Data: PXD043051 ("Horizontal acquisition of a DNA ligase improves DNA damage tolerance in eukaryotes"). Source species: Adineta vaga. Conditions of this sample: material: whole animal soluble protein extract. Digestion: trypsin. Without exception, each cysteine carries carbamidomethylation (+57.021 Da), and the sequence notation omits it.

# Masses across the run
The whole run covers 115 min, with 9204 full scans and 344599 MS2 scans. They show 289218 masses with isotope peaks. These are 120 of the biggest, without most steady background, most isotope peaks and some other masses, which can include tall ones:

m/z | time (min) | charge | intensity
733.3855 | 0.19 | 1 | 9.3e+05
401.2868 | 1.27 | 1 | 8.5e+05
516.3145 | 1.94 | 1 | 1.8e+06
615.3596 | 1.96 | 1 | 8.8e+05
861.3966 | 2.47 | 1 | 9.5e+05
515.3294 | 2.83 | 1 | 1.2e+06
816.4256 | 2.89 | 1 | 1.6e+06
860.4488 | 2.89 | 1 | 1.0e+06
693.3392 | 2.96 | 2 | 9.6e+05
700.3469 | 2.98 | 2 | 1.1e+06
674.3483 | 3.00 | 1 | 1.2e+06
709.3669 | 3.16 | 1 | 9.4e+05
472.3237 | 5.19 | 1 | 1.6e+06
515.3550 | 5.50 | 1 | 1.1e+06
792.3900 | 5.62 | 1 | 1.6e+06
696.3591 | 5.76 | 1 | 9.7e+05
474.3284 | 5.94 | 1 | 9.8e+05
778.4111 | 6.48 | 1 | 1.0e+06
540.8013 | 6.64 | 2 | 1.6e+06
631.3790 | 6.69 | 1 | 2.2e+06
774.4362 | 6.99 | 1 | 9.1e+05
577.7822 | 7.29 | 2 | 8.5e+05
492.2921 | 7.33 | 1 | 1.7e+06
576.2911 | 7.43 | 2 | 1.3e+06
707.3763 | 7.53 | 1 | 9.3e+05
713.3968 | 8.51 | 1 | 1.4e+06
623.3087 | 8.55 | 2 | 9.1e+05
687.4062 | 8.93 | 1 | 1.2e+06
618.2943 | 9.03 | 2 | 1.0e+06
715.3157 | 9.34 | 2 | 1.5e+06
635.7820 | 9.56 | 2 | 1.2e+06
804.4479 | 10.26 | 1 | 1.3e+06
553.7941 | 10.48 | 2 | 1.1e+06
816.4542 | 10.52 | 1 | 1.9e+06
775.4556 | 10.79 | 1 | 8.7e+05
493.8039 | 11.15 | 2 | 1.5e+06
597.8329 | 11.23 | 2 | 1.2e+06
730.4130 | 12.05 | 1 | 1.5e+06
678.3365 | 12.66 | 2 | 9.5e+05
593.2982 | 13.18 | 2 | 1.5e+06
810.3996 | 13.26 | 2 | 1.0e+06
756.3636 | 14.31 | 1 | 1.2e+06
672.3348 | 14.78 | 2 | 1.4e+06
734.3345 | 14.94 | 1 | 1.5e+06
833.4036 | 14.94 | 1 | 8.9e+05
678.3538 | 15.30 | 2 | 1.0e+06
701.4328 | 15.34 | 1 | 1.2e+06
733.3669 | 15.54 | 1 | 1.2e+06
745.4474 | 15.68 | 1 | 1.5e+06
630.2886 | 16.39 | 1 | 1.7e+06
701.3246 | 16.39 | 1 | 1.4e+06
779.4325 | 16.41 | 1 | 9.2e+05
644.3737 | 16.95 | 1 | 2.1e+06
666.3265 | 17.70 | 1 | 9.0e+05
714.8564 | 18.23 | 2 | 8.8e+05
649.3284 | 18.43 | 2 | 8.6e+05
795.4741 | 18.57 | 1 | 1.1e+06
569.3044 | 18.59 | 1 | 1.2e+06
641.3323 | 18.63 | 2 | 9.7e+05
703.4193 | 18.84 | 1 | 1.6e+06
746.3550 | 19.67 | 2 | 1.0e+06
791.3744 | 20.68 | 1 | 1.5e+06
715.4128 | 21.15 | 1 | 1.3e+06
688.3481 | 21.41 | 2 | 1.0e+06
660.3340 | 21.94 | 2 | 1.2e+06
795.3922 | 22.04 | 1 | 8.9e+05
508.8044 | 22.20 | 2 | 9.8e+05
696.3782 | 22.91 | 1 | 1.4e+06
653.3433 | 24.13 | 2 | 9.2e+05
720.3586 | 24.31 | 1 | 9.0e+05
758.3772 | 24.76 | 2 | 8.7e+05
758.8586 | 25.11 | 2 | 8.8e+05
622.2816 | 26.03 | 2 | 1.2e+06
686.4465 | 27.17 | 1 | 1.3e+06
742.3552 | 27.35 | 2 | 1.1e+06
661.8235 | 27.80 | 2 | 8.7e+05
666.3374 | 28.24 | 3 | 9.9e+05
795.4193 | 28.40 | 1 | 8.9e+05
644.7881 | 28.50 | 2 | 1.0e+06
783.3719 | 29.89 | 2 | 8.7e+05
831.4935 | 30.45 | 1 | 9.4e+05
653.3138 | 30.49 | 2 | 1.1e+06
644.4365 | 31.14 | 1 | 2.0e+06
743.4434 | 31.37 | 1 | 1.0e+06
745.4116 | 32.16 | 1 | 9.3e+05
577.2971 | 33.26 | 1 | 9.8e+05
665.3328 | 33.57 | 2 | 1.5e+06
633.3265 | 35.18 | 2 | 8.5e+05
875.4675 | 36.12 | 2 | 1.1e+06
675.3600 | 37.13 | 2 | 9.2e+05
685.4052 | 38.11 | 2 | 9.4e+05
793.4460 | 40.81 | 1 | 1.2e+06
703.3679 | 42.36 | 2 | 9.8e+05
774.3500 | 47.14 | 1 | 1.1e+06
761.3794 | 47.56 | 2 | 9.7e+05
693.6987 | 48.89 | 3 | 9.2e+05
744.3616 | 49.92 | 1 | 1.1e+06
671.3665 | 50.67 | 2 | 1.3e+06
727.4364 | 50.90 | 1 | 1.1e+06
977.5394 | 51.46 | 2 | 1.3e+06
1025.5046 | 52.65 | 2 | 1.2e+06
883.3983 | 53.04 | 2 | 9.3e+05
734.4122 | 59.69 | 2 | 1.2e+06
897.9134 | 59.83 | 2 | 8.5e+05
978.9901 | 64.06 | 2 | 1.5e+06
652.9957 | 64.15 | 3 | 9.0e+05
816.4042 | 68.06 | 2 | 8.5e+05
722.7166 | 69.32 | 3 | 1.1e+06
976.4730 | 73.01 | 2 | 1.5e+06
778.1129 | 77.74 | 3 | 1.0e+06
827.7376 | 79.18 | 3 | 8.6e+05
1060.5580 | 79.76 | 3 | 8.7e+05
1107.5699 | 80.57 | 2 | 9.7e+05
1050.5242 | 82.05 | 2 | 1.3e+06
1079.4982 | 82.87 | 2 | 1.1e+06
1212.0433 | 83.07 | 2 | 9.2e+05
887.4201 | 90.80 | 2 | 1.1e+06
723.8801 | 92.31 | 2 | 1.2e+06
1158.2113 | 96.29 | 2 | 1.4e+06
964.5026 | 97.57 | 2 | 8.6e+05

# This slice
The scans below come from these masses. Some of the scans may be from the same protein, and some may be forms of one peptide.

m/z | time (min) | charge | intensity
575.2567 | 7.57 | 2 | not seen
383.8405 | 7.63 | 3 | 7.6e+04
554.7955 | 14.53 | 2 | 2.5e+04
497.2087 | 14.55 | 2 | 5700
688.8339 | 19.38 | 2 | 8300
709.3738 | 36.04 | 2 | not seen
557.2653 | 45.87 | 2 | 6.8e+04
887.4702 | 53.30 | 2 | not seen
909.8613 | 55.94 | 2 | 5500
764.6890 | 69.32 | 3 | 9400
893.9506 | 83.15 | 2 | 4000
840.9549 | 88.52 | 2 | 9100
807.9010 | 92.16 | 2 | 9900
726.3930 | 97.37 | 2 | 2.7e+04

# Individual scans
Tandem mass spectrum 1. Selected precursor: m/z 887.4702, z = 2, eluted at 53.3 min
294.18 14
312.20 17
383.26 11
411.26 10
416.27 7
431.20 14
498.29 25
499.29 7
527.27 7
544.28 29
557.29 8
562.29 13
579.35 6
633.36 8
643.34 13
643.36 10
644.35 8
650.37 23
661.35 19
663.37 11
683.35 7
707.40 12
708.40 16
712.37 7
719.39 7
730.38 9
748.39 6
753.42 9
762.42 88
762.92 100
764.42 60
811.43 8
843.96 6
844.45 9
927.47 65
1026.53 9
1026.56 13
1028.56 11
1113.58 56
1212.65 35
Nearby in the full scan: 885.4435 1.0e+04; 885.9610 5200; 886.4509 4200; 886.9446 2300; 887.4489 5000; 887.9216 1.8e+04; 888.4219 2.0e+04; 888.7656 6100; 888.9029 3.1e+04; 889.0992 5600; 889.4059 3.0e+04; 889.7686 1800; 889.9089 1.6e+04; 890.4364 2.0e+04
Proposed sequence: no confident match

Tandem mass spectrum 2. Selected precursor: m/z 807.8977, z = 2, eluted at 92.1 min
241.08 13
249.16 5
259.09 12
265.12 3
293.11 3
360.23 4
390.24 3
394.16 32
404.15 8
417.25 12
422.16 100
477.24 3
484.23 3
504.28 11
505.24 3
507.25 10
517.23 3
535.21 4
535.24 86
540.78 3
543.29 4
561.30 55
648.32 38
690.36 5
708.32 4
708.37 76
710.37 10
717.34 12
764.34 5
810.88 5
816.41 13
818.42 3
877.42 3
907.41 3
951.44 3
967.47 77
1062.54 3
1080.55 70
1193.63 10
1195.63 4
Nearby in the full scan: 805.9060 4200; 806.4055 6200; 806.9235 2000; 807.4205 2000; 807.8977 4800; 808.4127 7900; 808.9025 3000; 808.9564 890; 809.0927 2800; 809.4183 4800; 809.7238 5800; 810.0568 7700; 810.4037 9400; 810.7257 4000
Proposed sequence: [Acetyl]-SEYIICVFGSGGVGK, probability 99%
Fragment ions: 360.23 is y4, 417.25 is y5 +G, 504.28 is y6 +S, 561.30 is y7 +G, 708.37 is y8 +F, 967.47 is y10 +CV, 484.23 is y10 2+, 1080.55 is y11 +I, 540.78 is y11 2+, 1193.63 is y12 +I, 259.09 is b2 +[Acetyl]-SE, 422.16 is b3 +Y, 535.24 is b4 +I, 648.32 is b5 +I, 543.29 is y7-H2O, 690.36 is y8-H2O, 1062.54 is y11-H2O, 241.08 is b2-H2O, 404.15 is b3-H2O, 517.23 is b4-H2O, 394.16 is a3, 507.25 is a4, 265.12 is internal EY-CO, 293.11 is internal EY, 390.24 is internal YII

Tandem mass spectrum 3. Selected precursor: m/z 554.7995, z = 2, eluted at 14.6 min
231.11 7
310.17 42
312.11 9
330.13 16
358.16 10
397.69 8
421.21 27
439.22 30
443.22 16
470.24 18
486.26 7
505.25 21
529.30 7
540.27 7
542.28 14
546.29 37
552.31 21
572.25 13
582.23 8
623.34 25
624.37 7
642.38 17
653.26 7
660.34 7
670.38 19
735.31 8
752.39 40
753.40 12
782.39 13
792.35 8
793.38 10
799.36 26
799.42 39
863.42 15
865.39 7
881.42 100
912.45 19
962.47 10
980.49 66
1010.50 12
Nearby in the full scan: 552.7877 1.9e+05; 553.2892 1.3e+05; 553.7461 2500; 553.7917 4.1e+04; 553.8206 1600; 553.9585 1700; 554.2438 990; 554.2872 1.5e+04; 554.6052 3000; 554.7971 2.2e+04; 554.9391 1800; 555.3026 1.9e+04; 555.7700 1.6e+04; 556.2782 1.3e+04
Proposed sequence: KVEEAIEYK, probability 99%
Fragment ions: 310.17 is y2 +YK, 439.22 is y3 +E, 552.31 is y4 +I, 623.34 is y5 +A, 752.39 is y6 +E, 881.42 is y7 +E, 980.49 is y8 +V, 670.38 is b6, 799.42 is b7 +E, 962.47 is b8 +Y, 421.21 is y3-H2O, 863.42 is y7-H2O, 540.27 is b5-NH3, 782.39 is b7-NH3, 642.38 is a6, 546.29 is p-NH3 2+, 330.13 is internal EEA, 358.16 is internal VEE, 443.22 is internal EEAI

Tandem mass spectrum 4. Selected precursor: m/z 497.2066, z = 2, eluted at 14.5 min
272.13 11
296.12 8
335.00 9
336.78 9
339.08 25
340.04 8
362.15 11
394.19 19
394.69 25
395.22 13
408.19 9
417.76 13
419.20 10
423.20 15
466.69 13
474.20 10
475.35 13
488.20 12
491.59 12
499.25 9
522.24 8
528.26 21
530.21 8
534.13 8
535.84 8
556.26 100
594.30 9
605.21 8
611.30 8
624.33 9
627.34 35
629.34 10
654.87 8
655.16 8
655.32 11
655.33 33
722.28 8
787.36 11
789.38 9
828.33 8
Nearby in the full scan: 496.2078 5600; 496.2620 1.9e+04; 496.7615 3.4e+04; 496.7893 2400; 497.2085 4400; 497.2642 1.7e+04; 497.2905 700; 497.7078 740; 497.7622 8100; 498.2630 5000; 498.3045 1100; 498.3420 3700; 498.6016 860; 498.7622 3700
Proposed sequence: DRFHVCC, probability 90%
Fragment ions: 339.08 is y2 +CC, 722.28 is y5 +FHV, 272.13 is b2 +DR, 419.20 is b3 +F, 556.26 is b4 +H, 655.33 is b5 +V, 408.19 is b6 2+ +C, 627.34 is a5, 488.20 is p-H2O 2+

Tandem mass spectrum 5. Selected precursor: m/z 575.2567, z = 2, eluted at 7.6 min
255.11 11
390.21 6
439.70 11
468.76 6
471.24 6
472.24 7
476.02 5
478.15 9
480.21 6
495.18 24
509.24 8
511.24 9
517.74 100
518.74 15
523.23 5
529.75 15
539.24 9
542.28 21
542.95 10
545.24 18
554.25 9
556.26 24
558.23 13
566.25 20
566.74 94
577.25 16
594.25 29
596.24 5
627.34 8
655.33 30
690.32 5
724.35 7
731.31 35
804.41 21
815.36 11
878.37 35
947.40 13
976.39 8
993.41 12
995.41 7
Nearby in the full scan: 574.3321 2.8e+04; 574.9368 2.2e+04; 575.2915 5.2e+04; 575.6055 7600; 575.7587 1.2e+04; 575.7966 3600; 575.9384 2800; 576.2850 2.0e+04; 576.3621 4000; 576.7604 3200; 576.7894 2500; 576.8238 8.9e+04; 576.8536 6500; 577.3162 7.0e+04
Against scan 4, this peptide measures about 156.10 Da heavier. Recurring here: scan 4's b4 and b5. Shifted by that mass: that scan's y2 to 495.18 (y3 here), y5 to 878.37 (y6 here).
Proposed sequence: DRFHVCCR, probability 99%
Fragment ions: 495.18 is y3 +CCR, 594.25 is y4 +V, 731.31 is y5 +H, 878.37 is y6 +F, 439.70 is y6 2+, 517.74 is y7 2+ +R, 556.26 is b4, 655.33 is b5 +V, 815.36 is b6 +C, 478.15 is y3-NH3, 509.24 is y7-NH3 2+, 255.11 is b2-NH3, 539.24 is b4-NH3, 566.25 is p-H2O 2+, 566.74 is p-NH3 2+

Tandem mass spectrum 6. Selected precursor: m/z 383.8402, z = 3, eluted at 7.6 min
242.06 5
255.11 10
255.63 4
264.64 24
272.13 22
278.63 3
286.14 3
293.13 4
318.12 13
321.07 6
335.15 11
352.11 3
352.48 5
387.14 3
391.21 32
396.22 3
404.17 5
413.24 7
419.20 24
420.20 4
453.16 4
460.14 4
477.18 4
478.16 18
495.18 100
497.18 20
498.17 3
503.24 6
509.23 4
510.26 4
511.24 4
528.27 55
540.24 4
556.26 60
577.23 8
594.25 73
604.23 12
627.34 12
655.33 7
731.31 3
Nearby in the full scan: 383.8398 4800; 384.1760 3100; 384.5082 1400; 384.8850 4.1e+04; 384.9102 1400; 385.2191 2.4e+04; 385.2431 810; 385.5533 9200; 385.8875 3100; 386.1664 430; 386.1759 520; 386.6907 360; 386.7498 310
The same neutral mass as scan 5, at another charge and at about the same time. The peaks in common include that scan's b4, b5, y3, y4 and y5.
Proposed sequence: DRFHVCCR, probability 99%
Fragment ions: 335.15 is y2 +CR, 495.18 is y3 +C, 594.25 is y4 +V, 731.31 is y5 +H, 272.13 is b2 +DR, 419.20 is b3 +F, 556.26 is b4 +H, 278.63 is b4 2+, 655.33 is b5 +V, 318.12 is y2-NH3, 478.16 is y3-NH3, 577.23 is y4-NH3, 509.23 is y7-NH3 2+, 255.11 is b2-NH3, 391.21 is a3, 528.27 is a4, 627.34 is a5, 321.07 is internal CC

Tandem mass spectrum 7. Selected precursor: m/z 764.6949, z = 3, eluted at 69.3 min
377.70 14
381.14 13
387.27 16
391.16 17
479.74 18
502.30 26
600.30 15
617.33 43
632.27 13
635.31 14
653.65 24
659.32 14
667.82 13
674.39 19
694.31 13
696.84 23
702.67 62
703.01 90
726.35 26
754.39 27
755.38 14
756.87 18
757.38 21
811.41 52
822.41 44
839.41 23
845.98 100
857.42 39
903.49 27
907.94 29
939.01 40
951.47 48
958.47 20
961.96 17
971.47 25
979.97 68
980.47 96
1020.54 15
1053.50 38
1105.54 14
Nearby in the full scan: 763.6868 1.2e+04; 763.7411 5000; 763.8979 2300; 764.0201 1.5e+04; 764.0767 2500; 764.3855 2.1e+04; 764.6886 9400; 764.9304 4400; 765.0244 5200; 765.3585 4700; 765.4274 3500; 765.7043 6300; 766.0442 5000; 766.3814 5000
Proposed sequence: DAFGSTALHEASFFGHDDIVR, probability 99%
Fragment ions: 387.27 is y3 +IVR, 502.30 is y4 +D, 617.33 is y5 +D, 754.39 is y6 +H, 377.70 is y6 2+, 811.41 is y7 +G, 958.47 is y8 +F, 479.74 is y8 2+, 1105.54 is y9 +F, 696.84 is y12 2+ +EAS, 857.42 is y15 2+ +ALH, 907.94 is y16 2+ +T, 951.47 is y17 2+ +S, 979.97 is y18 2+ +G, 653.65 is y18 3+, 1053.50 is y19 2+ +F, 702.67 is y19 3+, 726.35 is y20 3+ +A, 391.16 is b4, 600.30 is y5-NH3, 971.47 is y18-NH3 2+, 632.27 is b7-H2O, 703.01 is y19 3+ 13C, 980.47 is y18 2+ 13C

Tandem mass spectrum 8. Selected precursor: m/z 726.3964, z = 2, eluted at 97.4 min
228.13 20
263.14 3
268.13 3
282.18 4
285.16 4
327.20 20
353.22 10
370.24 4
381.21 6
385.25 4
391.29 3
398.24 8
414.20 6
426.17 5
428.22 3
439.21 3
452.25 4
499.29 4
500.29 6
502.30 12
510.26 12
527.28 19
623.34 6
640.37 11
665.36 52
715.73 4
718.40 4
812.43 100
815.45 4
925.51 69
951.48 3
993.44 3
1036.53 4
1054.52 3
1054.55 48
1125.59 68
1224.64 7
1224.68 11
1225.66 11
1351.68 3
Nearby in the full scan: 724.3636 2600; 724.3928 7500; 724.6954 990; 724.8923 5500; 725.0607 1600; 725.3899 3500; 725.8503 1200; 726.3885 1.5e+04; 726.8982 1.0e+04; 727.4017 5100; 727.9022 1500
Proposed sequence: unidentified

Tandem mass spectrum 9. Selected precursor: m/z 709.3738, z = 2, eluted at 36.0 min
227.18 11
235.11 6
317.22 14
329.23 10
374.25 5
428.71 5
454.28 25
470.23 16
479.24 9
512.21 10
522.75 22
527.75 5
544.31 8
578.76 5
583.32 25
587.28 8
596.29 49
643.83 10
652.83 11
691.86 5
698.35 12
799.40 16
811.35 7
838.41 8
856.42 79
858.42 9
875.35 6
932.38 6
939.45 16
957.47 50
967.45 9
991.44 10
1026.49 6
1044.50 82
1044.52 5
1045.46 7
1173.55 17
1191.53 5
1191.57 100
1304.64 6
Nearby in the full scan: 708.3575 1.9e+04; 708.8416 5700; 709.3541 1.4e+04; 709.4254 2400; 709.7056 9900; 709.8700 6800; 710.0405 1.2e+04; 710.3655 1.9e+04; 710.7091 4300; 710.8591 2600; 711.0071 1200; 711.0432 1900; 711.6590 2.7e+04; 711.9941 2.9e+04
Proposed sequence: IIFSTGTDEHGLK, probability 99%
Fragment ions: 317.22 is y3 +GLK, 454.28 is y4 +H, 583.32 is y5 +E, 698.35 is y6 +D, 799.40 is y7 +T, 856.42 is y8 +G, 428.71 is y8 2+, 957.47 is y9 +T, 479.24 is y9 2+, 1044.50 is y10 +S, 522.75 is y10 2+, 1191.57 is y11 +F, 596.29 is y11 2+, 1304.64 is y12 +I, 652.83 is y12 2+, 227.18 is b2 +II, 374.25 is b3 +F, 838.41 is y8-H2O, 939.45 is y9-H2O, 470.23 is y9-H2O 2+, 1026.49 is y10-H2O, 1173.55 is y11-H2O, 587.28 is y11-H2O 2+, 643.83 is y12-H2O 2+, 544.31 is b5-H2O, 235.11 is internal FS

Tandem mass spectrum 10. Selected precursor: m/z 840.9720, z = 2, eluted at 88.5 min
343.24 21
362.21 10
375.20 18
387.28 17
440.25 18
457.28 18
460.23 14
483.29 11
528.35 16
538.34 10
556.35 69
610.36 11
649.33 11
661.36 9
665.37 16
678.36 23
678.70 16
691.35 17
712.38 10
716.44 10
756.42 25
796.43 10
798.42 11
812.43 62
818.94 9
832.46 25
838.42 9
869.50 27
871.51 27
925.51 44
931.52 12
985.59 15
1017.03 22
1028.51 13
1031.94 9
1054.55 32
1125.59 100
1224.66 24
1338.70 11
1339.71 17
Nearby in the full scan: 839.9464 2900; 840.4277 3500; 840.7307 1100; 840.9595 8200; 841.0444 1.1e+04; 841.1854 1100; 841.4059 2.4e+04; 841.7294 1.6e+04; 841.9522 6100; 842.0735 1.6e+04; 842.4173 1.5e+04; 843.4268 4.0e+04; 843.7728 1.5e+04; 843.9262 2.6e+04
Proposed sequence: no reliable match

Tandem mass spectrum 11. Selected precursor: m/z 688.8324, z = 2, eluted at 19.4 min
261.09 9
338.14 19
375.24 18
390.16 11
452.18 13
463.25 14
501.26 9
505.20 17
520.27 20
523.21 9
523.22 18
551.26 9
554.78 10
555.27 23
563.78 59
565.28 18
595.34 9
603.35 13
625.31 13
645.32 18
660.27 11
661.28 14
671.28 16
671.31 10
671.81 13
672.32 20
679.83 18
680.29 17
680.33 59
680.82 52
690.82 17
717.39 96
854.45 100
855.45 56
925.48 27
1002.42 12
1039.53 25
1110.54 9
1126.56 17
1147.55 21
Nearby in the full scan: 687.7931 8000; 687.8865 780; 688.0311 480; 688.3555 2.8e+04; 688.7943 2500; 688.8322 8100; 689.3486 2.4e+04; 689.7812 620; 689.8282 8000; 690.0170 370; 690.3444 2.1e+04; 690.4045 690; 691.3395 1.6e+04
Proposed sequence: no reliable match

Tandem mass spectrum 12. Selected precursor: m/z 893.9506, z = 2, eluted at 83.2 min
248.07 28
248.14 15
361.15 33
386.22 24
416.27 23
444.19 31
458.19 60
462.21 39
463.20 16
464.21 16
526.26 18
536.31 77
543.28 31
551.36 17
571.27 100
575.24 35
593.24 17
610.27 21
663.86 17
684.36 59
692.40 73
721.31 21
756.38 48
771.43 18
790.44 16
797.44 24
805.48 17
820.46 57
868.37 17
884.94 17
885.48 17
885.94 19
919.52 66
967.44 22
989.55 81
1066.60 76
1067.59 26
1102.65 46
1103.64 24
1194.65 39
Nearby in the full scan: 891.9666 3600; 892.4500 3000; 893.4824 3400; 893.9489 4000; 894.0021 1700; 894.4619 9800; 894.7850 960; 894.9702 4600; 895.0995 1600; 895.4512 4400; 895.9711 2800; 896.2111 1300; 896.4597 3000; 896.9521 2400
Proposed sequence: SCLTMQFVQGVFLEK, probability 99%
Fragment ions: 536.31 is y4, 692.40 is y6 +GV, 820.46 is y7 +Q, 919.52 is y8 +V, 1066.60 is y9 +F, 1194.65 is y10 +Q, 248.07 is b2 +SC, 361.15 is b3 +L, 462.21 is b4 +T, 593.24 is b5 +M, 721.31 is b6 +Q, 868.37 is b7 +F, 967.44 is b8 +V, 444.19 is b4-H2O, 575.24 is b5-H2O, 884.94 is p-H2O 2+

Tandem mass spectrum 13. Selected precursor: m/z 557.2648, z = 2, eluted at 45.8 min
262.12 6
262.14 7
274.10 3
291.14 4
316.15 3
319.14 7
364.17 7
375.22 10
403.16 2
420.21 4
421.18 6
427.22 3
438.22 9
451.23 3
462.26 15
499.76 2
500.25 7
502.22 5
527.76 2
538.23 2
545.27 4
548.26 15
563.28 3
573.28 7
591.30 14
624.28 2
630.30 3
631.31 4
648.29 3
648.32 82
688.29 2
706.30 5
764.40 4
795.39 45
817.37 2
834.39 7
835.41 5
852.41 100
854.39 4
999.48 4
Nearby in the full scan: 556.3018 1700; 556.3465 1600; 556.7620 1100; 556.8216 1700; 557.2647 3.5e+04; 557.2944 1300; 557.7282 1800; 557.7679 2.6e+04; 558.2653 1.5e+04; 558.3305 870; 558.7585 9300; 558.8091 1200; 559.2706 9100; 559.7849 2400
Proposed sequence: GGFGFGESIDK, probability 99%
Fragment ions: 262.14 is y2 +DK, 375.22 is y3 +I, 462.26 is y4 +S, 591.30 is y5 +E, 648.32 is y6 +G, 795.39 is y7 +F, 852.41 is y8 +G, 999.48 is y9 +F, 262.12 is b3 +GGF, 319.14 is b4 +G, 573.28 is y5-H2O, 316.15 is y6-NH3 2+, 291.14 is a4, 548.26 is p-H2O 2+, 274.10 is internal GES

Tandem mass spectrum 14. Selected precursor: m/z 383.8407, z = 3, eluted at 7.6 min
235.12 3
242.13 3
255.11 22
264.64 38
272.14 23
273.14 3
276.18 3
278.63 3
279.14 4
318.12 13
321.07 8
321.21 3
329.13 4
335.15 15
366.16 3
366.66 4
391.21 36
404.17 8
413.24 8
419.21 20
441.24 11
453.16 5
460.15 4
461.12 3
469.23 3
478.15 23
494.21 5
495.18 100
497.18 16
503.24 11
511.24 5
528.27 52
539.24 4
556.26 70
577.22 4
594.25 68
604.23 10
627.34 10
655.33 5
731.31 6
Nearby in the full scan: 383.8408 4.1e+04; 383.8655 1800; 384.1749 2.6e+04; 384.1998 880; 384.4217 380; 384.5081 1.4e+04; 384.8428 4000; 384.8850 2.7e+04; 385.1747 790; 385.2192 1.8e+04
Same neutral mass as scan 5, at another charge and at about the same time. Recurring here: that scan's b4, b5, y3, y4 and y5.
Proposed sequence: DRFHVCCR, probability 99%
Fragment ions: 335.15 is y2 +CR, 495.18 is y3 +C, 594.25 is y4 +V, 731.31 is y5 +H, 366.16 is y5 2+, 272.14 is b2 +DR, 419.21 is b3 +F, 556.26 is b4 +H, 278.63 is b4 2+, 655.33 is b5 +V, 318.12 is y2-NH3, 478.15 is y3-NH3, 577.22 is y4-NH3, 255.11 is b2-NH3, 539.24 is b4-NH3, 391.21 is a3, 528.27 is a4, 627.34 is a5, 321.07 is internal CC, 441.24 is internal RFH

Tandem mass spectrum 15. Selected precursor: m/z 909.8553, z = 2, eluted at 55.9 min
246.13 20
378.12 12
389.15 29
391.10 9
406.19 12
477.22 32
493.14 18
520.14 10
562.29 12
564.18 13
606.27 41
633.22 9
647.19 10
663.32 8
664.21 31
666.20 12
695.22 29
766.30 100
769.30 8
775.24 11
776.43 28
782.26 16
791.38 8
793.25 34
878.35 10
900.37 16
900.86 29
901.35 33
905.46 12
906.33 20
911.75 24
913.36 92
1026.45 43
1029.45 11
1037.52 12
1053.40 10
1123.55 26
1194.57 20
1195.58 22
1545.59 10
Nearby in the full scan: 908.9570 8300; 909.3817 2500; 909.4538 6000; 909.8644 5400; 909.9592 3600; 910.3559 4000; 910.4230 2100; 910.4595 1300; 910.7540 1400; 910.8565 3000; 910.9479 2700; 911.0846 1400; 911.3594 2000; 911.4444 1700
Proposed sequence: CLDCDELFCEACAR, probability 99%
Fragment ions: 406.19 is y3 +CAR, 477.22 is y4 +A, 606.27 is y5 +E, 766.30 is y6 +C, 913.36 is y7 +F, 1026.45 is y8 +L, 1545.59 is y12, 389.15 is b3 +CLD, 664.21 is b5 +CD, 793.25 is b6 +E, 906.33 is b7 +L, 1053.40 is b8 +F, 775.24 is b6-H2O, 246.13 is a2, 901.35 is p-NH3 2+, 391.10 is internal DCD, 520.14 is internal DCDE

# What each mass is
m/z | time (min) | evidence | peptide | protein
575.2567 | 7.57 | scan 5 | DRFHVCCR | CHHC U11-48K-type domain-containing protein (A0A818TFB7)
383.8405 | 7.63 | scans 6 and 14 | DRFHVCCR | CHHC U11-48K-type domain-containing protein (A0A818TFB7)
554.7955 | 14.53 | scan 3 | KVEEAIEYK | Calcium-transporting ATPase (A0A814RVL2)
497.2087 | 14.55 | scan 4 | DRFHVCC | CHHC U11-48K-type domain-containing protein (A0A818TFB7)
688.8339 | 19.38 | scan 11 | unlabelled | -
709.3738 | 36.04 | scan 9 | IIFSTGTDEHGLK | Calcium-transporting ATPase (A0A814RVL2)
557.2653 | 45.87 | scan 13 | GGFGFGESIDK | CHHC U11-48K-type domain-containing protein (A0A818TFB7)
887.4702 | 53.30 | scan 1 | unlabelled | -
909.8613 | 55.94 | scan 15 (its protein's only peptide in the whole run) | CLDCDELFCEACAR | FYVE-type domain-containing protein (A0A814X6E4) (rests on one peptide)
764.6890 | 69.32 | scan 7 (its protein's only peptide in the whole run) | DAFGSTALHEASFFGHDDIVR | Tyrosine-protein kinase (A0A815UV40) (rests on one peptide)
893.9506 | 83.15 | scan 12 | SCLTMQFVQGVFLEK | Uncharacterized protein (A0A814C8N3)
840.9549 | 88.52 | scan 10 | unlabelled | -
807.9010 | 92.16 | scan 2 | [Acetyl]-SEYIICVFGSGGVGK | Uncharacterized protein (A0A814C8N3)
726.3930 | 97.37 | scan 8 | unlabelled | -

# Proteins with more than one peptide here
- Scans 2 and 12: 2 peptides of Uncharacterized protein (EDS130_LOCUS11599, A0A814C8N3, Adineta ricciae). These scans cover residues 2-31 of its 216 residues.
- Scans 3 and 9: 2 peptides of Calcium-transporting ATPase (EDS130_LOCUS21984, A0A814RVL2, Adineta ricciae). These scans cover residues 50-62 and 2254-2262 of its 2274 residues.
- Scans 4, 5, 6, 13 and 14: 3 peptides of CHHC U11-48K-type domain-containing protein (OKA104_LOCUS10832, A0A818TFB7, Adineta steineri). These scans cover residues 339-346 and 420-430 of its 459 residues.